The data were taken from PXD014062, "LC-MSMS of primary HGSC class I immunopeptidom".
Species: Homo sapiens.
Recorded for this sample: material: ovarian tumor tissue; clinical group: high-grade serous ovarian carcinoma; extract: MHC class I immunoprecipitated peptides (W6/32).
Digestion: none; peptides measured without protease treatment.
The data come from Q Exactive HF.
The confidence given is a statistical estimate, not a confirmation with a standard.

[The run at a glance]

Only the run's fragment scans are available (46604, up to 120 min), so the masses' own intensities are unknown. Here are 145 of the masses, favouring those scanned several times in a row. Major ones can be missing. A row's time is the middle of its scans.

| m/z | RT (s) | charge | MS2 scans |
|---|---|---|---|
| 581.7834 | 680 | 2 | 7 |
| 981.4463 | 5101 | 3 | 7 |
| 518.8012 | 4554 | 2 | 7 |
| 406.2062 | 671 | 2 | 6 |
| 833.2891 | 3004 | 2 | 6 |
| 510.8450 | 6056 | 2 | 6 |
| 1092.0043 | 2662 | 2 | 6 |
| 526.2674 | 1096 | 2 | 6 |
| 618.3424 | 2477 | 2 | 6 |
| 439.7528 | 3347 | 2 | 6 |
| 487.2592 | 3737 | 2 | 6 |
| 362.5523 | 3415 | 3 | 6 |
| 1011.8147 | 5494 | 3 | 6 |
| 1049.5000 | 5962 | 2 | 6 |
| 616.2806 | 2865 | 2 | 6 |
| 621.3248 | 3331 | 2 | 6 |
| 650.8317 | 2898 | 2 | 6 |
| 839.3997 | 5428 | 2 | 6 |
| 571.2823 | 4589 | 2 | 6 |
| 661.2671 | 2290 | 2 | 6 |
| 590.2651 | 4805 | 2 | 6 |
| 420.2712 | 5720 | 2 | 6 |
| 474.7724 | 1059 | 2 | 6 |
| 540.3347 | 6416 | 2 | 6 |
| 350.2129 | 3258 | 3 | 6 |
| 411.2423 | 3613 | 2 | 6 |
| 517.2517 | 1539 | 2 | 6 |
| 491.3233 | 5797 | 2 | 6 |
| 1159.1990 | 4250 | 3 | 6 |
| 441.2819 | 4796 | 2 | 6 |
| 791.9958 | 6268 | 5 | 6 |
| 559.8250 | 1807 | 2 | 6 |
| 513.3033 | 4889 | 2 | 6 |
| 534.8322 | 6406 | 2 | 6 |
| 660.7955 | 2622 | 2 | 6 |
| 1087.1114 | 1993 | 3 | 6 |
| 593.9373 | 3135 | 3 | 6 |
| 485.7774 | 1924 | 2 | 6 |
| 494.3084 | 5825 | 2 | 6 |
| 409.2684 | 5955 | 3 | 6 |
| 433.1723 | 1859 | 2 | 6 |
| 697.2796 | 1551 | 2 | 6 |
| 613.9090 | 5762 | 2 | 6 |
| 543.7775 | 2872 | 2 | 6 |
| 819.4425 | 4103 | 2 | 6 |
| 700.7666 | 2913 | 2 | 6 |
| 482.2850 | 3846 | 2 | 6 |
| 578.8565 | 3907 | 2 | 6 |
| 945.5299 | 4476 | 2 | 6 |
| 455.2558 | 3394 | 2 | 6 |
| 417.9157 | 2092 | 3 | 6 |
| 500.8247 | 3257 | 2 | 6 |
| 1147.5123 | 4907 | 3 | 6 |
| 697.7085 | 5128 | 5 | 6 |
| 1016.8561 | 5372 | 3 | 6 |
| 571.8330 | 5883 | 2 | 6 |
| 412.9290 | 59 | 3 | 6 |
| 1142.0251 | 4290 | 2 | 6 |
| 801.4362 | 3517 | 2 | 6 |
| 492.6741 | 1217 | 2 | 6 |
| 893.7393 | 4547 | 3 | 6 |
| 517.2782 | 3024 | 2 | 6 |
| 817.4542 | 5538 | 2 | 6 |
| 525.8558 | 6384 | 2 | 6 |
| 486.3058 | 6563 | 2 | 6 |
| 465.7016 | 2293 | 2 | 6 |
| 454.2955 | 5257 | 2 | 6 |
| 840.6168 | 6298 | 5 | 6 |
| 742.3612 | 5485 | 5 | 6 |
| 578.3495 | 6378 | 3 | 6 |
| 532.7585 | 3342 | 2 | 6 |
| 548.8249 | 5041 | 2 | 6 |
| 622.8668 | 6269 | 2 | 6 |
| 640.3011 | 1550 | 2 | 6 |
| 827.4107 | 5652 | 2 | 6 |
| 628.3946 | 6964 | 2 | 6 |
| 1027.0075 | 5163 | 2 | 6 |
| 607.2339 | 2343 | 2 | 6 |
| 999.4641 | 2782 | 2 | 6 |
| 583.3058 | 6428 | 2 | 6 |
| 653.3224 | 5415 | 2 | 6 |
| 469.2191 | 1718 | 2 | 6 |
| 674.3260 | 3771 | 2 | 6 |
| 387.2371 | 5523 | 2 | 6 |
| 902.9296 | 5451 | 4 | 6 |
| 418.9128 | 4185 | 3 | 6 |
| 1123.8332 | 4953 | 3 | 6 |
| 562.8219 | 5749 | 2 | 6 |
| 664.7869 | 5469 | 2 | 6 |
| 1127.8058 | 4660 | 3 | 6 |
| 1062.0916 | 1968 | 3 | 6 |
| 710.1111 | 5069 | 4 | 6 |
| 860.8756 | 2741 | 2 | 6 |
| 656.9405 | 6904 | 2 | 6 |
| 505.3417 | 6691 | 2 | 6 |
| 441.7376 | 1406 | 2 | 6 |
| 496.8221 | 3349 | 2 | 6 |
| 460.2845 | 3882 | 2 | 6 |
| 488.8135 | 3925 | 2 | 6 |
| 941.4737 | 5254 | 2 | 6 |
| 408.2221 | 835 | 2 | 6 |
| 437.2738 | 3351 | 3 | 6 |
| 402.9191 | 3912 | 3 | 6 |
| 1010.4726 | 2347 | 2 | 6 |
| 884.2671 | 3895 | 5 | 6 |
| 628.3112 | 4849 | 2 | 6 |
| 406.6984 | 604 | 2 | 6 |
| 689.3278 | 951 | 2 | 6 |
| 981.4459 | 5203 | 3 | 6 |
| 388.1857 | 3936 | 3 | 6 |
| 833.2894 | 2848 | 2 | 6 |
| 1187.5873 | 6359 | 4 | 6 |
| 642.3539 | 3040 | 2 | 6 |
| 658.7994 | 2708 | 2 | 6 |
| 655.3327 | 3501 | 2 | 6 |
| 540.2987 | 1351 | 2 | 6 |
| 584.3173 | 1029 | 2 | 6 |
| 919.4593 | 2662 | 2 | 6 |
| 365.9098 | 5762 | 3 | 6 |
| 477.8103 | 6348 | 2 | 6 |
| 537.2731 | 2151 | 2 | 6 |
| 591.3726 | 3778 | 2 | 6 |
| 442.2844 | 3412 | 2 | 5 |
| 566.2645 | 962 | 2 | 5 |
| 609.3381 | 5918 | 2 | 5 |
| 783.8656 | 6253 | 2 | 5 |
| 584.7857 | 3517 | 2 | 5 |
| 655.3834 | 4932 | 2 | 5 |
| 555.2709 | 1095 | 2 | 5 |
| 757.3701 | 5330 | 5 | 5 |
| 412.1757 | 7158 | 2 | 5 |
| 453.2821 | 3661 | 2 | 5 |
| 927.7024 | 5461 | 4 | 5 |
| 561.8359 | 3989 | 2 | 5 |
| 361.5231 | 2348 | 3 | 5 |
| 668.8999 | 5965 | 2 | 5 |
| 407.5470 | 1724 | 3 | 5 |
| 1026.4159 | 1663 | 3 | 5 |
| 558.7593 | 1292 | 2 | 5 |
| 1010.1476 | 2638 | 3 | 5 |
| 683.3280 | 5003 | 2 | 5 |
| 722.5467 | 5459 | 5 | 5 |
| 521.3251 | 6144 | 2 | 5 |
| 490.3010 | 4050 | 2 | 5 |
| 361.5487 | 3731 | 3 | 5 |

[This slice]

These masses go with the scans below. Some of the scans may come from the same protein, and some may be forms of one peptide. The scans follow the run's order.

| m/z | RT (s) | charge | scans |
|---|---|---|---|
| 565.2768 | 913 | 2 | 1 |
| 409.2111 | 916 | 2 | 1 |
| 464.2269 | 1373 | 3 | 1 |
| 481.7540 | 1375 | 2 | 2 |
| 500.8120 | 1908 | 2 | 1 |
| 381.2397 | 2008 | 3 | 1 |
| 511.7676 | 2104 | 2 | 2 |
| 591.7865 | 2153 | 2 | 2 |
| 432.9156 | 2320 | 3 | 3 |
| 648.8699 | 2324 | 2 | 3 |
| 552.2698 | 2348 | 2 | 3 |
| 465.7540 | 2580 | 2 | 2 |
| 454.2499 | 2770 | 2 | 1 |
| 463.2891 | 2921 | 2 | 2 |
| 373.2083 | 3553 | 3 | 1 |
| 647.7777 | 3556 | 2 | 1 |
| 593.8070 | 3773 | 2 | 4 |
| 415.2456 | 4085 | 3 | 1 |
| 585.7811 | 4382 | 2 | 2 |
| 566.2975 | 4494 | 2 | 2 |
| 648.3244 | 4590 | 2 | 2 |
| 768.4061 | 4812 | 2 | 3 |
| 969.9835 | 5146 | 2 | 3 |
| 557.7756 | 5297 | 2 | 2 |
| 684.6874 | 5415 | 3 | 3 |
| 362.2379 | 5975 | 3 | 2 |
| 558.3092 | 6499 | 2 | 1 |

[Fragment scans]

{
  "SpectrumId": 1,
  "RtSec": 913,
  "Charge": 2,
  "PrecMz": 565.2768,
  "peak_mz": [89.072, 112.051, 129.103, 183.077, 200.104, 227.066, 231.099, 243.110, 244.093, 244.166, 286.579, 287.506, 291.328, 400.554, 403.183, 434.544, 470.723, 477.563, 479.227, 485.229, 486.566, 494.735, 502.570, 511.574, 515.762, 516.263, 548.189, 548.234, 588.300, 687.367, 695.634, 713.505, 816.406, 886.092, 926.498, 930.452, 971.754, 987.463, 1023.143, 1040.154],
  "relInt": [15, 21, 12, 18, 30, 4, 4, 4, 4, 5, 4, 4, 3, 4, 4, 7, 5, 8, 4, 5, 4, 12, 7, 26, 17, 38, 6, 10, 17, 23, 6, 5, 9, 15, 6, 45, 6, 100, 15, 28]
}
Candidate sequences:
#1 AQNEVTENPK 99%
Source protein: Leucine-rich repeat flightless-interacting protein 1 (LRRFIP1, Q32MZ4)
Annotated peaks: 129.103 is y1-18, 183.077 is b2-17, 200.104 is b2, 244.166 is y2, 588.300 is y5, 687.367 is y6, 816.406 is y7, 930.452 is y8

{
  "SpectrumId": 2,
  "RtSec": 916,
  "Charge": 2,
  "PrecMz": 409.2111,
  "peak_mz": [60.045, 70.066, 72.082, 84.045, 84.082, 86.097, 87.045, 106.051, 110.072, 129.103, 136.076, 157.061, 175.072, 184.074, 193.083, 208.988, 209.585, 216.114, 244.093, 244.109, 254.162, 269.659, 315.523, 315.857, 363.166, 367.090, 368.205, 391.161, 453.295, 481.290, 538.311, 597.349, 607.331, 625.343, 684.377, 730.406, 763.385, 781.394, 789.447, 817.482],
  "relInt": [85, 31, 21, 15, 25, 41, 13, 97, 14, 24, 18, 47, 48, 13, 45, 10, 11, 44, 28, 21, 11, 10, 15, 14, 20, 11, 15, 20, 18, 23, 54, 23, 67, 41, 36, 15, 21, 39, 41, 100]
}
Candidate sequences:
#1 RPGGLGSSS 99%
Source protein: Keratin, type II cytoskeletal 7 (KRT7, P08729) (or a close relative)
Annotated peaks: 60.045 is immonium S, 70.066 is immonium P, 86.097 is immonium L/I, 106.051 is y1, 175.072 is y2-18, 193.083 is y2, 254.162 is b2, 269.659 is b6^2+, 368.205 is b4, 453.295 is a5, 481.290 is b5, 538.311 is b6, 597.349 is a7, 607.331 is b7-18, 625.343 is b7

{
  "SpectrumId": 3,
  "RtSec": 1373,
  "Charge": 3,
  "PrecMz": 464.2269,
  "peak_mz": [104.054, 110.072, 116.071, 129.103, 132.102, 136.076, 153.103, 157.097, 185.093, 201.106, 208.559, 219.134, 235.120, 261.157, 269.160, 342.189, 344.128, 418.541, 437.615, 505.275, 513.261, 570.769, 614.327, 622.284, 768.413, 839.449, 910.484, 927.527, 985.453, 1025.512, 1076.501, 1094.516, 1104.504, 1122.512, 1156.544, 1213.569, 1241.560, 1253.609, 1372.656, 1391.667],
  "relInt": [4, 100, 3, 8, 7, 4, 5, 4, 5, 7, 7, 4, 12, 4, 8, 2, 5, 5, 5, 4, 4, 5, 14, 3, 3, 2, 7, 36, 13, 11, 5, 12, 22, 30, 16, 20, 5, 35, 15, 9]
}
Candidate sequences:
#1 HPMDAAQRSQHI 99%
Source protein: E3 ubiquitin-protein ligase makorin-1 (MKRN1, Q9UHC7) (or a close relative)
Annotated peaks: 104.054 is immonium M, 110.072 is immonium H, 132.102 is y1, 235.120 is b2, 269.160 is y2, 344.128 is internal PMD, 418.541 is y11^3+, 513.261 is y9^2+, 768.413 is y6, 839.449 is y7, 910.484 is y8, 1025.512 is y9, 1094.516 is a10, 1104.504 is b10-18, 1122.512 is b10, 1156.544 is y10, 1241.560 is b11-18, 1253.609 is y11

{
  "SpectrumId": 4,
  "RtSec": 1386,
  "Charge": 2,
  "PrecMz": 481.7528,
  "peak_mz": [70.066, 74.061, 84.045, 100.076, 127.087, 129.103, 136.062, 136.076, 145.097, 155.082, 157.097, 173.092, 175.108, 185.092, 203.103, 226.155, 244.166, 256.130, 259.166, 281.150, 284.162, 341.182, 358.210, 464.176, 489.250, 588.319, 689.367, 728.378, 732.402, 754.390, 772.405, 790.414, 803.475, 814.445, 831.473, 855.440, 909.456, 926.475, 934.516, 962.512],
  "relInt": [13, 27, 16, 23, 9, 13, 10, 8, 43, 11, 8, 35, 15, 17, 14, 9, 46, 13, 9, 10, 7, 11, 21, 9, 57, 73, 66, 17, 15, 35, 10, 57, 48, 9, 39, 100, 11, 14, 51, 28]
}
Candidate sequences:
#1 ATTTVMNPK 99%
Source protein: Integrin beta-2 (ITGB2, P05107)
Annotated peaks: 70.066 is immonium P, 74.061 is immonium T, 129.103 is y1-18, 145.097 is a2, 155.082 is b2-18, 173.092 is b2, 175.108 is internal TT-28, 185.092 is internal TT-18, 203.103 is internal TT, 226.155 is y2-18, 244.166 is y2, 256.130 is b3-18, 341.182 is y3-17, 358.210 is y3, 489.250 is y4, 588.319 is y5, 689.367 is y6, 772.405 is y7-18, 790.414 is y7

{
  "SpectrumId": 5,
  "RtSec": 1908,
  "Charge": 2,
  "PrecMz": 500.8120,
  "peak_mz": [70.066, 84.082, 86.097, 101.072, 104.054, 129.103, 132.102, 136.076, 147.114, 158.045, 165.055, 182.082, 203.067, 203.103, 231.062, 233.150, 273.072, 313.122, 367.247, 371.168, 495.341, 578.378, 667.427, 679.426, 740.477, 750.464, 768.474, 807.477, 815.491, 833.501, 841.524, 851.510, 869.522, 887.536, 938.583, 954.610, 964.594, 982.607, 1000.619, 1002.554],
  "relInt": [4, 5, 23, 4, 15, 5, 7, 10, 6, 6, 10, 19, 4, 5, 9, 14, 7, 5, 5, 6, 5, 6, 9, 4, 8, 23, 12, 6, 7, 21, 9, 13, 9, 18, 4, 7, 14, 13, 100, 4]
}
Candidate sequences:
#1 RPIKTATTL 99%
Source protein: DnaJ homolog subfamily C member 1 (DNAJC1, Q96KC8)
Annotated peaks: 70.066 is immonium P, 84.082 is immonium K-17, 86.097 is immonium L/I, 132.102 is y1, 233.150 is y2, 367.247 is b3, 495.341 is b4, 578.378 is b5-18, 667.427 is b6, 740.477 is a7, 750.464 is b7-18, 768.474 is b7, 841.524 is a8, 851.510 is b8-18, 869.522 is b8, 1000.619 is p

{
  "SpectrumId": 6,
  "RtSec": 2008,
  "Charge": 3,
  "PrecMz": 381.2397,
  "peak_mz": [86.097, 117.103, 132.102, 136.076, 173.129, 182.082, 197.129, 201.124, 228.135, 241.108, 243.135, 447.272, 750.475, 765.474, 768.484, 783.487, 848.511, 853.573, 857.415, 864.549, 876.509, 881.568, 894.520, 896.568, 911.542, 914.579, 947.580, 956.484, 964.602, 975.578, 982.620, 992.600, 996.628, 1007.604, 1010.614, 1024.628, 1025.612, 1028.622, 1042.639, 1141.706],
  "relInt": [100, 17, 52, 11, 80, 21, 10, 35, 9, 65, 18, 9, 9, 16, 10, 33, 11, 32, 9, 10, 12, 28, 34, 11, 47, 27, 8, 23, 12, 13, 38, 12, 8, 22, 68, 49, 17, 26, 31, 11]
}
Candidate sequences:
#1 VQKRKQLEL 99%
Source protein: Non-POU domain-containing octamer-binding protein (NONO, Q15233)
Annotated peaks: 86.097 is immonium L/I, 132.102 is y1, 228.135 is b2, 243.135 is y2-18, 750.475 is b6-18, 768.484 is b6, 853.573 is a7, 864.549 is b7-17, 881.568 is b7, 896.568 is y7-18, 914.579 is y7, 982.620 is a8, 992.600 is b8-18, 1010.614 is b8, 1024.628 is y8-18, 1025.612 is y8-17, 1042.639 is y8, 1141.706 is p

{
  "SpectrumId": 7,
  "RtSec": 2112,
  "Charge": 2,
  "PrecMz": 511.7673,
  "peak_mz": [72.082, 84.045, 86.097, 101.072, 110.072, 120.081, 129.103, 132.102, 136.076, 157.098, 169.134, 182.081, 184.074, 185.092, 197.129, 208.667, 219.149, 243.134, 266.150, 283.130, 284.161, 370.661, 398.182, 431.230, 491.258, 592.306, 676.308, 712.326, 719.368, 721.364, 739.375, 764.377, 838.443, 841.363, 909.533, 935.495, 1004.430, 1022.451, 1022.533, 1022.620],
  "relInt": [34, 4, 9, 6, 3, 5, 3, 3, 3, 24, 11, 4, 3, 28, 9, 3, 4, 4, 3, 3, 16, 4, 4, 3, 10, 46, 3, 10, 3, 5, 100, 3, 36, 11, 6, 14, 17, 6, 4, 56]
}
Candidate sequences:
#1 SPVFTSRSAA 99%
Source protein: Keratin, type II cytoskeletal 7 (KRT7, P08729) (or a close relative)
Annotated peaks: 72.082 is immonium V, 120.081 is immonium F, 157.098 is a2, 169.134 is internal PV-28, 185.092 is b2, 197.129 is internal PV, 266.150 is b3-18, 284.161 is b3, 431.230 is b4, 491.258 is y5, 592.306 is y6, 721.364 is y7-18, 739.375 is y7, 838.443 is y8, 935.495 is y9, 1022.533 is p

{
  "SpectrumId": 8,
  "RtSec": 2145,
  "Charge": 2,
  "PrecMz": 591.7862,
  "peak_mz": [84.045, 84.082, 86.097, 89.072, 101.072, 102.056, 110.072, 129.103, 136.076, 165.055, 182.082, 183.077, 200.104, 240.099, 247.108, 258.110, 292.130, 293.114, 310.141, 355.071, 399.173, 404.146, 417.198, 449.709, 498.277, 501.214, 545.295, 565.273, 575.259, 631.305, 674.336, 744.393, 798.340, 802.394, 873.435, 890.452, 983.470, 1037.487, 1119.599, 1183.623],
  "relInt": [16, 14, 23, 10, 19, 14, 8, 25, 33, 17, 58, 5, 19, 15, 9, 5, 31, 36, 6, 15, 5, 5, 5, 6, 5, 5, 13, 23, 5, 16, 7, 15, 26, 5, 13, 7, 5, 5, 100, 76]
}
Candidate sequences:
#1 AQKSSELEQY 99%
Source protein: Switch-associated protein 70 (SWAP70, Q9UH65)
Annotated peaks: 84.045 is immonium E-18, 84.082 is immonium K-17, 86.097 is immonium L/I, 101.072 is immonium Q, 102.056 is immonium E, 136.076 is immonium Y, 182.082 is y1, 183.077 is b2-17, 200.104 is b2, 292.130 is y2-18, 293.114 is y2-17, 310.141 is y2, 417.198 is internal SSEL, 631.305 is b6, 744.393 is b7, 873.435 is b8, 983.470 is y8

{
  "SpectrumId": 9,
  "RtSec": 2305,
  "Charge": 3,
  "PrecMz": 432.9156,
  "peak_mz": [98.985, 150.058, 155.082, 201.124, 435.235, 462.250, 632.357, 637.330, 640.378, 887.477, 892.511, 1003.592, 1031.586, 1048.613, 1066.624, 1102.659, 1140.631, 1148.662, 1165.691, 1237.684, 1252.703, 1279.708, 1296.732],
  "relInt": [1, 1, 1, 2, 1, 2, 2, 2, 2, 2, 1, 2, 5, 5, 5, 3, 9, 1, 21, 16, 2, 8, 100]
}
Candidate sequences:
#1 RPRPGTGLGRVM 90%
Source protein: Transmembrane emp24 domain-containing protein 9 (TMED9, Q9BVK6)
Annotated peaks: 150.058 is y1, 435.235 is y9-18^2+, 462.250 is y4, 632.357 is y6, 887.477 is y9, 892.511 is b9, 1031.586 is b10-17, 1048.613 is b10, 1140.631 is y11, 1296.732 is p

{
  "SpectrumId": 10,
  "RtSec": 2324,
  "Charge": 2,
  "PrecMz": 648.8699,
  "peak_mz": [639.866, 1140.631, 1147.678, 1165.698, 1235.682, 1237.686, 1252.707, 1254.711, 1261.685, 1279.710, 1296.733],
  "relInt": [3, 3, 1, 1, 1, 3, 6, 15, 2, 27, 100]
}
Candidate sequences:
#1 RPRPGTGLGRVM 60%
Source protein: Transmembrane emp24 domain-containing protein 9 (TMED9, Q9BVK6), if the peptide is right
Annotated peaks: 639.866 is p-18^2+, 1140.631 is y11, 1147.678 is b11, 1296.733 is p

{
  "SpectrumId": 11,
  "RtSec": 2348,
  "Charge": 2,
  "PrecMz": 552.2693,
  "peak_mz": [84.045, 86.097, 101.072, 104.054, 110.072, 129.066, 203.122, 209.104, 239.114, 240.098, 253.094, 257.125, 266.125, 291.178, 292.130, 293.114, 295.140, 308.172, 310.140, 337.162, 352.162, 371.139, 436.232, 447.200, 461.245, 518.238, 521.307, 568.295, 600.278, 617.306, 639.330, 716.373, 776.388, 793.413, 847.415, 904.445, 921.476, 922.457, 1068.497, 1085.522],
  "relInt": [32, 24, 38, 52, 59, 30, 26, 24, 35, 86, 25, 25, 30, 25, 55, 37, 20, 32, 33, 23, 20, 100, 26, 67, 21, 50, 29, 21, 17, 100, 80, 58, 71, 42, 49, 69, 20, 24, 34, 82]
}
Candidate sequences:
#1 QQMVVAHQY 99%
Source protein: Tensin-3 (TNS3, Q68CZ2)
Annotated peaks: 84.045 is immonium Q-17, 101.072 is a1, 104.054 is immonium M, 110.072 is immonium H, 209.104 is internal AH, 239.114 is b2-18, 240.098 is b2-17, 257.125 is b2, 266.125 is internal HQ, 292.130 is y2-18, 293.114 is y2-17, 308.172 is internal VAH, 310.140 is y2, 337.162 is internal AHQ, 371.139 is b3-17, 436.232 is internal VAHQ, 447.200 is y3, 518.238 is y4, 568.295 is b5-18, 600.278 is y5-17, 617.306 is y5, 639.330 is b6-18, 716.373 is y6, 776.388 is b7-18, 847.415 is y7, 904.445 is b8-18, 922.457 is b8

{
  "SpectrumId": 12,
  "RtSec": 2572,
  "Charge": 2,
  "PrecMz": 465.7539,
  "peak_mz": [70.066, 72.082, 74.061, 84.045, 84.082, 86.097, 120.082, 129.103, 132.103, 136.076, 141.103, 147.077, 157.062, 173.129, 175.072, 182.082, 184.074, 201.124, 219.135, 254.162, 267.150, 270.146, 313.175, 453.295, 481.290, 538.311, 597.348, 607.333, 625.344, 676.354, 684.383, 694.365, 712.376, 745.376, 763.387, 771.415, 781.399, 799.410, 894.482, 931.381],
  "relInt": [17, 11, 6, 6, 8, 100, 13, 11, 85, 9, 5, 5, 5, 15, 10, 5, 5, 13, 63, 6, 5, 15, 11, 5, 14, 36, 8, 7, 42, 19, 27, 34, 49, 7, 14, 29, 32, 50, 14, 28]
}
Compared with scan 2, this peptide measures about 113.09 Da heavier. Shared peaks include that scan's b2, b5, b6 and b7. Shifted by that mass: that scan's y1 to 219.135 (y2 here).
Candidate sequences:
#1 RPGGLGSSSL 99%
Source protein: Keratin, type II cytoskeletal 7 (KRT7, P08729) (or a close relative)
Annotated peaks: 70.066 is immonium P, 86.097 is immonium L/I, 132.103 is y1, 147.077 is internal SS-28, 157.062 is internal SS-18, 175.072 is internal SS, 201.124 is y2-18, 219.135 is y2, 254.162 is b2, 313.175 is b7^2+, 453.295 is a5, 481.290 is b5, 538.311 is b6, 597.348 is a7, 607.333 is b7-18, 625.344 is b7, 684.383 is a8, 694.365 is b8-18, 712.376 is b8, 771.415 is a9, 781.399 is b9-18, 799.410 is b9

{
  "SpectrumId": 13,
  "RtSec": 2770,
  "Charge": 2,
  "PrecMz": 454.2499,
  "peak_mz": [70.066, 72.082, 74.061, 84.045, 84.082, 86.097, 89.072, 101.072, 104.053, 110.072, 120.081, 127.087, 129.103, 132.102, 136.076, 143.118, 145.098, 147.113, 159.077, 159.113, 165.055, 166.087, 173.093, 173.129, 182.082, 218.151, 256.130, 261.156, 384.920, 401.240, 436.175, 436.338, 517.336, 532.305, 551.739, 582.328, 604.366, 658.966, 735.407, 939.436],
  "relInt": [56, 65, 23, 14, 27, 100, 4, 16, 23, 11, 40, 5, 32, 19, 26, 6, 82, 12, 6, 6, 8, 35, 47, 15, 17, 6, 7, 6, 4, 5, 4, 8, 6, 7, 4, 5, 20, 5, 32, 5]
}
Candidate sequences:
#1 TAMSSVLAK 99%
Source protein: Eukaryotic translation initiation factor 3 subunit A (EIF3A, Q14152)
Annotated peaks: 72.082 is immonium V, 74.061 is a1, 84.082 is immonium K-17, 86.097 is immonium L/I, 104.053 is immonium M, 129.103 is y1-18, 145.098 is a2, 147.113 is y1, 173.093 is b2, 218.151 is y2, 517.336 is y5, 604.366 is y6, 735.407 is y7

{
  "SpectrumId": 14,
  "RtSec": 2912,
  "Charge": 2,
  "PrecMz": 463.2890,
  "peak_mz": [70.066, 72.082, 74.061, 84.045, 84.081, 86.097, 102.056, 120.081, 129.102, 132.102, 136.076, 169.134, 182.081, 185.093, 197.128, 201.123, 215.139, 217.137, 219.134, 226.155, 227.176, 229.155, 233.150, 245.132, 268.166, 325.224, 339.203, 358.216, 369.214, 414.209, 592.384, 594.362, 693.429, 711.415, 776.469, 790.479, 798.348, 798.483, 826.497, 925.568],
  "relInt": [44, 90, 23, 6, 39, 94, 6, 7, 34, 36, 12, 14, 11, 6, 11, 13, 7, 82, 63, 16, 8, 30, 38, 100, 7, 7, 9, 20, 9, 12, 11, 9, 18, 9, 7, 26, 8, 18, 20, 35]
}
Candidate sequences:
#1 VPKPVATTL 99%
Source protein: WD repeat and FYVE domain-containing protein 3 (WDFY3, Q8IZQ1)
Annotated peaks: 70.066 is immonium P, 72.082 is immonium V, 74.061 is immonium T, 84.081 is immonium K-17, 86.097 is immonium L/I, 132.102 is y1, 169.134 is a2, 197.128 is b2, 215.139 is y2-18, 233.150 is y2, 268.166 is internal PVA, 325.224 is b3, 369.214 is internal PVAT, 592.384 is b6, 594.362 is internal PKPVAT, 693.429 is b7, 776.469 is b8-18, 826.497 is y8, 925.568 is p

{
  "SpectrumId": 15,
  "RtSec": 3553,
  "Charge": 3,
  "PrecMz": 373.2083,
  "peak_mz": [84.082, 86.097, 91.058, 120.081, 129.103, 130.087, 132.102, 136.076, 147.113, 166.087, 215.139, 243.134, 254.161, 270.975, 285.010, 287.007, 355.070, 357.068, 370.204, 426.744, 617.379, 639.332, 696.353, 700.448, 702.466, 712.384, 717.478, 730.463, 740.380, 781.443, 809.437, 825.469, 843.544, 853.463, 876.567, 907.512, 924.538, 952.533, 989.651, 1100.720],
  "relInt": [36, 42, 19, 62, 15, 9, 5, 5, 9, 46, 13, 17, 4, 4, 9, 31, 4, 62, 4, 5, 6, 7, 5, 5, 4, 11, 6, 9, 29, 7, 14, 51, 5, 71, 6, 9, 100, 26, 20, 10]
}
Candidate sequences:
#1 RPDGGRTLVF 99%
Source protein: E3 ubiquitin-protein ligase NEURL1B (NEURL1B, A8MQ27)
Annotated peaks: 86.097 is immonium L/I, 120.081 is immonium F, 166.087 is y1, 254.161 is b2, 617.379 is y5-18, 639.332 is b6, 712.384 is a7, 740.380 is b7, 825.469 is a8, 853.463 is b8, 924.538 is a9, 952.533 is b9

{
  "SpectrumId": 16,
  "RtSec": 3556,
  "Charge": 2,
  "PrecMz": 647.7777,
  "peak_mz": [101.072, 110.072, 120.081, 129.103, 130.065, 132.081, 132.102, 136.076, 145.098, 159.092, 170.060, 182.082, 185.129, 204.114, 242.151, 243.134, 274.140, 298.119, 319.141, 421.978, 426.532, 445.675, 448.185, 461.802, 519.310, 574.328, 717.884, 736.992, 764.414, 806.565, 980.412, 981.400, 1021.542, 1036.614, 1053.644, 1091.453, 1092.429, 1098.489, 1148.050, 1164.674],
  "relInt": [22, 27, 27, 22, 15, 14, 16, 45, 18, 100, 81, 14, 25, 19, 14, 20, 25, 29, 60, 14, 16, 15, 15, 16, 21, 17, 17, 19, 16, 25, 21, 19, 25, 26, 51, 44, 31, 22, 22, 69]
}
Candidate sequences:
#1 WQQEQFEHY 99%
Source protein: Switch-associated protein 70 (SWAP70, Q9UH65)
Annotated peaks: 101.072 is immonium Q, 110.072 is immonium H, 120.081 is immonium F, 136.076 is immonium Y, 159.092 is immonium W, 182.082 is y1, 298.119 is b2-17, 319.141 is y2, 448.185 is y3, 980.412 is y7, 1091.453 is y8-17

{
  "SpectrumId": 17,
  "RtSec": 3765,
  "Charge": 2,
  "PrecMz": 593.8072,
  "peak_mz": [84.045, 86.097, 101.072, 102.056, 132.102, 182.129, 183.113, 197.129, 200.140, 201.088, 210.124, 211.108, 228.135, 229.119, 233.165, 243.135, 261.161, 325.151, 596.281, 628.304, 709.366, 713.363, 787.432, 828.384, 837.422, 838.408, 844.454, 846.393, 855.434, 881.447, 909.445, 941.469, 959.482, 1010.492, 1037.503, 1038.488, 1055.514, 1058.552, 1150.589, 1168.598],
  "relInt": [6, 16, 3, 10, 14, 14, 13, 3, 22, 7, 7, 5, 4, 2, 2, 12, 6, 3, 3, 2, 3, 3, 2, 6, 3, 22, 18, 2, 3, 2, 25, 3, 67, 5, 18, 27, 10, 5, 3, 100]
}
Candidate sequences:
#1 QVDGGRLEAEL 99%
Source protein: Keratin, type II cytoskeletal 7 (KRT7, P08729) (or a close relative)
Annotated peaks: 84.045 is immonium E-18, 86.097 is immonium L/I, 101.072 is a1, 102.056 is immonium E, 132.102 is y1, 200.140 is a2, 201.088 is internal EA, 210.124 is b2-18, 211.108 is b2-17, 228.135 is b2, 243.135 is y2-18, 325.151 is b3-18, 596.281 is b6-17, 709.366 is b7-17, 787.432 is y7, 837.422 is b8-18, 838.408 is b8-17, 844.454 is y8, 855.434 is b8, 909.445 is b9-17, 941.469 is y9-18, 959.482 is y9, 1037.503 is b10-18, 1038.488 is b10-17, 1055.514 is b10, 1058.552 is y10

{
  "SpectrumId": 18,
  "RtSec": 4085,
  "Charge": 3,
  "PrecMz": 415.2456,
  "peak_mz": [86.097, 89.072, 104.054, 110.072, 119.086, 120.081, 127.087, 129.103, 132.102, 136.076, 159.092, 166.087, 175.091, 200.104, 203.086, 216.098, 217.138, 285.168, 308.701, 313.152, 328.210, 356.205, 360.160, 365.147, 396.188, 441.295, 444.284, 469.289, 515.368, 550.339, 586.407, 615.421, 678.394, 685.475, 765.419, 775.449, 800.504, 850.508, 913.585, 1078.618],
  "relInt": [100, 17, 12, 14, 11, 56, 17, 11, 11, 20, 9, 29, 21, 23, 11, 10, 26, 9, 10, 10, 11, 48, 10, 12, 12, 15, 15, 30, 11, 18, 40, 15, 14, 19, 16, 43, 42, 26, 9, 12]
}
Candidate sequences:
#1 AQMLDVAIRVK 99%
Source protein: AP-3 complex subunit delta-1 (AP3D1, O14617)
Annotated peaks: 86.097 is immonium L/I, 104.054 is immonium M, 129.103 is y1-18, 200.104 is b2, 360.160 is internal MLD, 515.368 is y4, 586.407 is y5, 685.475 is y6, 800.504 is y7, 913.585 is y8

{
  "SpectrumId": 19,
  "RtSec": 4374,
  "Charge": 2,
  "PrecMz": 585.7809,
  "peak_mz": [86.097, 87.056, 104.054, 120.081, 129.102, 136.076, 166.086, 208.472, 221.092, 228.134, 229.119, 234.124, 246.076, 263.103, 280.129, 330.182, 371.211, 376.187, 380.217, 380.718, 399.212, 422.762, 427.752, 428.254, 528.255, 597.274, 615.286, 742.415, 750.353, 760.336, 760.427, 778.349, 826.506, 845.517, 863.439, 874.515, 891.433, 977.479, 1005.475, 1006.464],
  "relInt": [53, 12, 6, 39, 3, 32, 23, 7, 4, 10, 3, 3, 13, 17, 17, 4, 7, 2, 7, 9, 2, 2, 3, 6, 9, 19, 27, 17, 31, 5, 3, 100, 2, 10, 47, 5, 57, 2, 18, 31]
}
Candidate sequences:
#1 RQNESYLNF 99%
Source protein: NADPH oxidase 2 (CYBB, P04839)
Annotated peaks: 86.097 is immonium L/I, 87.056 is immonium N, 120.081 is immonium F, 136.076 is immonium Y, 166.086 is y1, 228.134 is internal LN, 263.103 is y2-17, 280.129 is y2, 371.211 is a3, 376.187 is y3-17, 399.212 is b3, 528.255 is b4, 597.274 is b5-18, 615.286 is b5, 750.353 is a6, 760.336 is b6-18, 778.349 is b6, 863.439 is a7, 891.433 is b7, 977.479 is a8, 1005.475 is b8

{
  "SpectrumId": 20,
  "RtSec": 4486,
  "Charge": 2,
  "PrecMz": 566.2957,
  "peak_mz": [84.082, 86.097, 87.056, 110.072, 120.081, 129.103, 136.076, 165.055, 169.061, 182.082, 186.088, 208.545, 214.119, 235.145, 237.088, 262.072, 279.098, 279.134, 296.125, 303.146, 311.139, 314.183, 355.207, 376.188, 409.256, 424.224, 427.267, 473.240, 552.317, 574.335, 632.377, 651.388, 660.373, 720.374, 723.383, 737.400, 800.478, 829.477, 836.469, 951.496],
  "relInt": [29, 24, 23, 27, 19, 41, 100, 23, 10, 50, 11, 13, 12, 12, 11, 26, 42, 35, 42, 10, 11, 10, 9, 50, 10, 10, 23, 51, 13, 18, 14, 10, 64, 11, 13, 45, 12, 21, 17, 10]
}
Candidate sequences:
#1 GQKIFYVNY 99%
Source protein: Rho GTPase-activating protein 1 (ARHGAP1, Q07960)
Annotated peaks: 84.082 is immonium K-17, 86.097 is immonium L/I, 87.056 is immonium N, 120.081 is immonium F, 136.076 is immonium Y, 169.061 is b2-17, 182.082 is y1, 186.088 is b2, 214.119 is internal VN, 279.098 is y2-17, 296.125 is y2, 311.139 is internal FY, 314.183 is b3, 409.256 is b4-18, 424.224 is internal IFY, 427.267 is b4, 552.317 is internal KIFY, 574.335 is b5, 720.374 is b6-17, 737.400 is b6, 836.469 is b7

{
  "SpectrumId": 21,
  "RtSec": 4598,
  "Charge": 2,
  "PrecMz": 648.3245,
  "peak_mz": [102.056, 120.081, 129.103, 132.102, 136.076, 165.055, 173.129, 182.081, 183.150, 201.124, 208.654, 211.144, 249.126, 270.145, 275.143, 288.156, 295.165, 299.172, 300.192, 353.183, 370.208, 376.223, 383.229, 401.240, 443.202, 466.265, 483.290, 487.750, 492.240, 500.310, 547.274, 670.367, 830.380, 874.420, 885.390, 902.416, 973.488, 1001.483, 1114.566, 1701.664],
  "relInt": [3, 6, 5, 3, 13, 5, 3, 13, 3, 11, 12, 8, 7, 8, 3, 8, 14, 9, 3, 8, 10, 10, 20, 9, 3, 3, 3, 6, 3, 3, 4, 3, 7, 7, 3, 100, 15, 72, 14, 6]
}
Candidate sequences:
#1 TQRNGICEVLY 90%
Source protein: AP-3 complex subunit delta-1 (AP3D1, O14617)
Annotated peaks: 102.056 is immonium E, 136.076 is immonium Y, 182.081 is y1, 295.165 is y2, 376.223 is y3-18, 443.202 is b8-17^2+, 492.240 is b9-18^2+, 670.367 is b6, 874.420 is a8, 885.390 is b8-17, 902.416 is b8, 973.488 is a9, 1001.483 is b9, 1114.566 is b10

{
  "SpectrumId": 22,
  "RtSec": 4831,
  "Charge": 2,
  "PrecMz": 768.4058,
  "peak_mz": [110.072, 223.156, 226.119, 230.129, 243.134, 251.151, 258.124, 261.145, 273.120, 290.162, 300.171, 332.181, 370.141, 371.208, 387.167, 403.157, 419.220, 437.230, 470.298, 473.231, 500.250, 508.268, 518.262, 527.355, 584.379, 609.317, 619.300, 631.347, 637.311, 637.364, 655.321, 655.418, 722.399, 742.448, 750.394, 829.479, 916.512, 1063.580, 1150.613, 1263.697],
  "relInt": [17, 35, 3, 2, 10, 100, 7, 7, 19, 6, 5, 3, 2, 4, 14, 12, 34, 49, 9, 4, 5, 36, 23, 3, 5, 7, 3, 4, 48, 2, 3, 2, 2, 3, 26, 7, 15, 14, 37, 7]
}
Candidate sequences:
#1 SNALSFSSSAGPGLLK 99%
Source protein: Keratin, type II cytoskeletal 7 (KRT7, P08729) (or a close relative)
Annotated peaks: 273.120 is b3, 473.231 is b5, 527.355 is y5, 584.379 is y6, 655.418 is y7, 742.448 is y8, 829.479 is y9, 916.512 is y10, 1063.580 is y11, 1150.613 is y12, 1263.697 is y13

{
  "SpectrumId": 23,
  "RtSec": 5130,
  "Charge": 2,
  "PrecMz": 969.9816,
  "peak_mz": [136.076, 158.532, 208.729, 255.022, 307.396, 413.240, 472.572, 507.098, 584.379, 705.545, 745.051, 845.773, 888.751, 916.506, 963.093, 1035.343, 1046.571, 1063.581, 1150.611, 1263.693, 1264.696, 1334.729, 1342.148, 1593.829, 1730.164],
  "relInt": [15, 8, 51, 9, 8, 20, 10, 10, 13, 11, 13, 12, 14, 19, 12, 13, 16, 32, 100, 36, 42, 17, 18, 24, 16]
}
Against scan 22, the neutral mass is about 403.15 Da heavier. The peaks in common include scan 22's y6, y10, y11, y12 and y13.
Candidate sequences:
#1 GGTMGSNALSFSSSAGPGLLK 90%
Source protein: Keratin, type II cytoskeletal 7 (KRT7, P08729) (or a close relative)
Annotated peaks: 584.379 is y6, 916.506 is y10, 1063.581 is y11, 1150.611 is y12, 1263.693 is y13, 1264.696 is y13 isotope, 1334.729 is y14

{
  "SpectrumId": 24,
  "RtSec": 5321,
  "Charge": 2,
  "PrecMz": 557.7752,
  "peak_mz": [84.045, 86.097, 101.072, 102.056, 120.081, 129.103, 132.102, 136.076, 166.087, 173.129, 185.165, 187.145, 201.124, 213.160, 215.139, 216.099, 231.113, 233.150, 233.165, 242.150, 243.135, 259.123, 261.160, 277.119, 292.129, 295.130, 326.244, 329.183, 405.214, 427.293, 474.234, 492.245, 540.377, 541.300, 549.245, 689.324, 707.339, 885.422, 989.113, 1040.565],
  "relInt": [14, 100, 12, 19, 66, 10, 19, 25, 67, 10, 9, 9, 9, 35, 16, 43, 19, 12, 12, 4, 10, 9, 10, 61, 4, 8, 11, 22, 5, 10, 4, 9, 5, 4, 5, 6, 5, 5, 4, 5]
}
Candidate sequences:
#1 SQIYQSIEF 99%
Source protein: Eukaryotic translation initiation factor 3 subunit A (EIF3A, Q14152)
Annotated peaks: 84.045 is immonium E-18, 86.097 is immonium L/I, 101.072 is immonium Q, 102.056 is immonium E, 120.081 is immonium F, 136.076 is immonium Y, 166.087 is y1, 173.129 is internal SI-28, 201.124 is internal SI, 215.139 is internal IE-28, 216.099 is b2, 242.150 is internal QI, 243.135 is internal IE, 277.119 is y2-18, 292.129 is internal YQ, 295.130 is y2, 329.183 is b3, 405.214 is internal QIY, 474.234 is b4-18, 492.245 is b4, 689.324 is b6-18, 707.339 is b6

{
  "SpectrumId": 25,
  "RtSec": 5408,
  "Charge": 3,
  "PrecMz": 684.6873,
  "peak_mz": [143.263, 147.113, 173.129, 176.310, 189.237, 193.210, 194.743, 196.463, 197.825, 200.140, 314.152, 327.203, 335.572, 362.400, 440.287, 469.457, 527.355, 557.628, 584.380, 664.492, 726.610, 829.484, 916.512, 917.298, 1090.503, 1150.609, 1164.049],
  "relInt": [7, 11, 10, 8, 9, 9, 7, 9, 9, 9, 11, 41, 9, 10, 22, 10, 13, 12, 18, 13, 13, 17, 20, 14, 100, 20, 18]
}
Compared with scan 23, this peptide measures about 113.09 Da heavier. Recurring here: scan 23's y6, y10 and y12.
Candidate sequences:
#1 LGGTMGSNALSFSSSAGPGLLK 90%
Source protein: Keratin, type II cytoskeletal 7 (KRT7, P08729) (or a close relative)
Annotated peaks: 147.113 is y1, 200.140 is a3, 527.355 is y5, 584.380 is y6, 829.484 is y9, 916.512 is y10, 1150.609 is y12

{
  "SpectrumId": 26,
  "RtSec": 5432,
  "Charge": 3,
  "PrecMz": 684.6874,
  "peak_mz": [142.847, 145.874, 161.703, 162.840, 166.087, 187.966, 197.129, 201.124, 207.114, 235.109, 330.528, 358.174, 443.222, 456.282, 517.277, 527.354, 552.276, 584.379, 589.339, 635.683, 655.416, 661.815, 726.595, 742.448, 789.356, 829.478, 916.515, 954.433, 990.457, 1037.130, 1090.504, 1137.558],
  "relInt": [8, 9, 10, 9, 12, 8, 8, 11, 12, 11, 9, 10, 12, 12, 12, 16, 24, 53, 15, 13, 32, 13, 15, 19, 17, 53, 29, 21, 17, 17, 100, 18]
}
The same precursor as scan 25 and at about the same time. The peaks in common include scan 25's y5, y6, y9 and y10.
Candidate sequences:
#1 LGGTMGSNALSFSSSAGPGLLK 90%
Source protein: Keratin, type II cytoskeletal 7 (KRT7, P08729) (or a close relative)
Annotated peaks: 527.354 is y5, 584.379 is y6, 655.416 is y7, 742.448 is y8, 789.356 is b9, 829.478 is y9, 916.515 is y10

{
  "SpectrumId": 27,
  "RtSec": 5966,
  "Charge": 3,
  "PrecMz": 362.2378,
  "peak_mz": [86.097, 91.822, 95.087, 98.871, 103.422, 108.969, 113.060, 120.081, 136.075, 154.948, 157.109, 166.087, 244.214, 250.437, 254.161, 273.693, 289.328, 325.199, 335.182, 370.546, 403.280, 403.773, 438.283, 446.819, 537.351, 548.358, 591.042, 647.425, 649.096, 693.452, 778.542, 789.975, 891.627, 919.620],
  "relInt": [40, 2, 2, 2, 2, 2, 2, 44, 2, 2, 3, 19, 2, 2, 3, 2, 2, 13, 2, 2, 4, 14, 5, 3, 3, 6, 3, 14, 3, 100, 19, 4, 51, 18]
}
Candidate sequences:
#1 RPALVRLLF 99%
Source protein: Tetratricopeptide repeat protein 22 (TTC22, Q5TAA0)
Annotated peaks: 86.097 is immonium L/I, 120.081 is immonium F, 166.087 is y1, 254.161 is b2, 325.199 is b3, 403.773 is b7^2+, 438.283 is b4, 537.351 is b5, 548.358 is y4, 647.425 is y5, 693.452 is b6, 891.627 is a8, 919.620 is b8

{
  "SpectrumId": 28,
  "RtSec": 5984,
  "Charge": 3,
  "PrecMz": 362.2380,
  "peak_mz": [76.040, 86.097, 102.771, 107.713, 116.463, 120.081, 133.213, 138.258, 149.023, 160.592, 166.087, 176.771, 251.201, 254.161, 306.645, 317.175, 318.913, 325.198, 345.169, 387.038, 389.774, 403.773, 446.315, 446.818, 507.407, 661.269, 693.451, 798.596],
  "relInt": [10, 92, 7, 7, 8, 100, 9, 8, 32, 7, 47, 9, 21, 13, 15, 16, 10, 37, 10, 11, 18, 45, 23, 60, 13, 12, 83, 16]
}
Same precursor as scan 27 and at about the same time. Shared peaks include scan 27's b2, b3, b6, b7^2+ and y1.
Candidate sequences:
#1 RPALVRLLF 99%
Source protein: Tetratricopeptide repeat protein 22 (TTC22, Q5TAA0)
Annotated peaks: 86.097 is immonium L/I, 120.081 is immonium F, 166.087 is y1, 254.161 is b2, 325.198 is b3, 403.773 is b7^2+, 693.451 is b6

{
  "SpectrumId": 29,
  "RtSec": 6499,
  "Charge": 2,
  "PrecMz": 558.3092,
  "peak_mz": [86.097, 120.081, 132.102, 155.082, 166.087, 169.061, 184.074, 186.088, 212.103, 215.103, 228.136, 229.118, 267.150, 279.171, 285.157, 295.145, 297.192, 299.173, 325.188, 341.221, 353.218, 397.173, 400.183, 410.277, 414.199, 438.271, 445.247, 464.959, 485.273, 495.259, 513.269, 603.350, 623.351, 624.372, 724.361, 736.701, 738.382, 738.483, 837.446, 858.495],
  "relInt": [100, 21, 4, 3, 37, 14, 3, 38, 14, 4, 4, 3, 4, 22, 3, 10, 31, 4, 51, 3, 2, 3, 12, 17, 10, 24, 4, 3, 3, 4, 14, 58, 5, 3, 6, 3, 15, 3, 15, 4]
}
Candidate sequences:
#1 GQIDVPGGILF 99%
Source protein: Complement decay-accelerating factor (CD55, P08174)
Annotated peaks: 86.097 is immonium L/I, 120.081 is immonium F, 155.082 is internal PG, 166.087 is y1, 169.061 is b2-17, 186.088 is b2, 212.103 is internal PGG, 215.103 is internal DV, 228.136 is internal GGI, 229.118 is internal ID, 279.171 is y2, 299.173 is b3, 325.188 is internal PGGI, 341.221 is internal GGIL, 397.173 is b4-17, 414.199 is b4, 438.271 is internal PGGIL, 485.273 is a5, 495.259 is b5-18, 513.269 is b5, 603.350 is y6, 724.361 is b8, 837.446 is b9

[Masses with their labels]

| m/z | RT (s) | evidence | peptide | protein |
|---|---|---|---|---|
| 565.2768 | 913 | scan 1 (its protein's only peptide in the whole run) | AQNEVTENPK | LRRFIP1 (rests on one peptide) |
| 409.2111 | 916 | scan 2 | RPGGLGSSS | KRT7 (or a close relative) |
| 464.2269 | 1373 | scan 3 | HPMDAAQRSQHI | MKRN1 (or a close relative) |
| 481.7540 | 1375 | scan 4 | ATTTVMNPK | ITGB2 |
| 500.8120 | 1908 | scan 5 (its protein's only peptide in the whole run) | RPIKTATTL | DNAJC1 (rests on one peptide) |
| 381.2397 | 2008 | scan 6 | VQKRKQLEL | NONO |
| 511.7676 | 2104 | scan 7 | SPVFTSRSAA | KRT7 (or a close relative) |
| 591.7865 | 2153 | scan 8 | AQKSSELEQY | SWAP70 |
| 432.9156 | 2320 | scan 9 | RPRPGTGLGRVM | TMED9 |
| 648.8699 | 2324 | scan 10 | RPRPGTGLGRVM (uncertain) | TMED9, if the peptide is right |
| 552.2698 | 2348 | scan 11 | QQMVVAHQY | TNS3 |
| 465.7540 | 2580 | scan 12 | RPGGLGSSSL | KRT7 (or a close relative) |
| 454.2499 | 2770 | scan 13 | TAMSSVLAK | EIF3A |
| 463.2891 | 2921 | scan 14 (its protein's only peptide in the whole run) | VPKPVATTL | WDFY3 (rests on one peptide) |
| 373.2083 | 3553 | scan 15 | RPDGGRTLVF | NEURL1B |
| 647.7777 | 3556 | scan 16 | WQQEQFEHY | SWAP70 |
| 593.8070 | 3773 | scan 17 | QVDGGRLEAEL | KRT7 (or a close relative) |
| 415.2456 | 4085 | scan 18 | AQMLDVAIRVK | AP3D1 |
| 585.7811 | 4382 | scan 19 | RQNESYLNF | CYBB |
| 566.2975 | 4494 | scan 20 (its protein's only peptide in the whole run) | GQKIFYVNY | ARHGAP1 (rests on one peptide) |
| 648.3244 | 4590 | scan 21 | TQRNGICEVLY | AP3D1 |
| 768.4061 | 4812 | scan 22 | SNALSFSSSAGPGLLK | KRT7 (or a close relative) |
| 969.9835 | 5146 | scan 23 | GGTMGSNALSFSSSAGPGLLK | KRT7 (or a close relative) |
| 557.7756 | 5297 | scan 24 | SQIYQSIEF | EIF3A |
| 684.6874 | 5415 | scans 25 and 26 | LGGTMGSNALSFSSSAGPGLLK | KRT7 (or a close relative) |
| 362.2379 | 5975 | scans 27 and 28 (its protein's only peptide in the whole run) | RPALVRLLF | TTC22 (rests on one peptide) |
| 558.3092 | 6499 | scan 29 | GQIDVPGGILF | CD55 |

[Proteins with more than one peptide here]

- Scans 2, 7, 12, 17, 22, 23, 25 and 26: 7 peptides of Keratin, type II cytoskeletal 7 (KRT7, P08729). These scans cover residues 7-16, 30-39, 156-166 and 432-453 of its 469 residues.
- Scans 8 and 16: 2 peptides of Switch-associated protein 70 (SWAP70, Q9UH65). These scans cover residues 154-162 and 406-415 of its 585 residues.
- Scans 13 and 24: 2 peptides of Eukaryotic translation initiation factor 3 subunit A (EIF3A, Q14152). These scans cover residues 444-452 and 524-532 of its 1382 residues.
- Scans 18 and 21: 2 peptides of AP-3 complex subunit delta-1 (AP3D1, O14617). These scans cover residues 439-449 and 473-483 of its 1153 residues.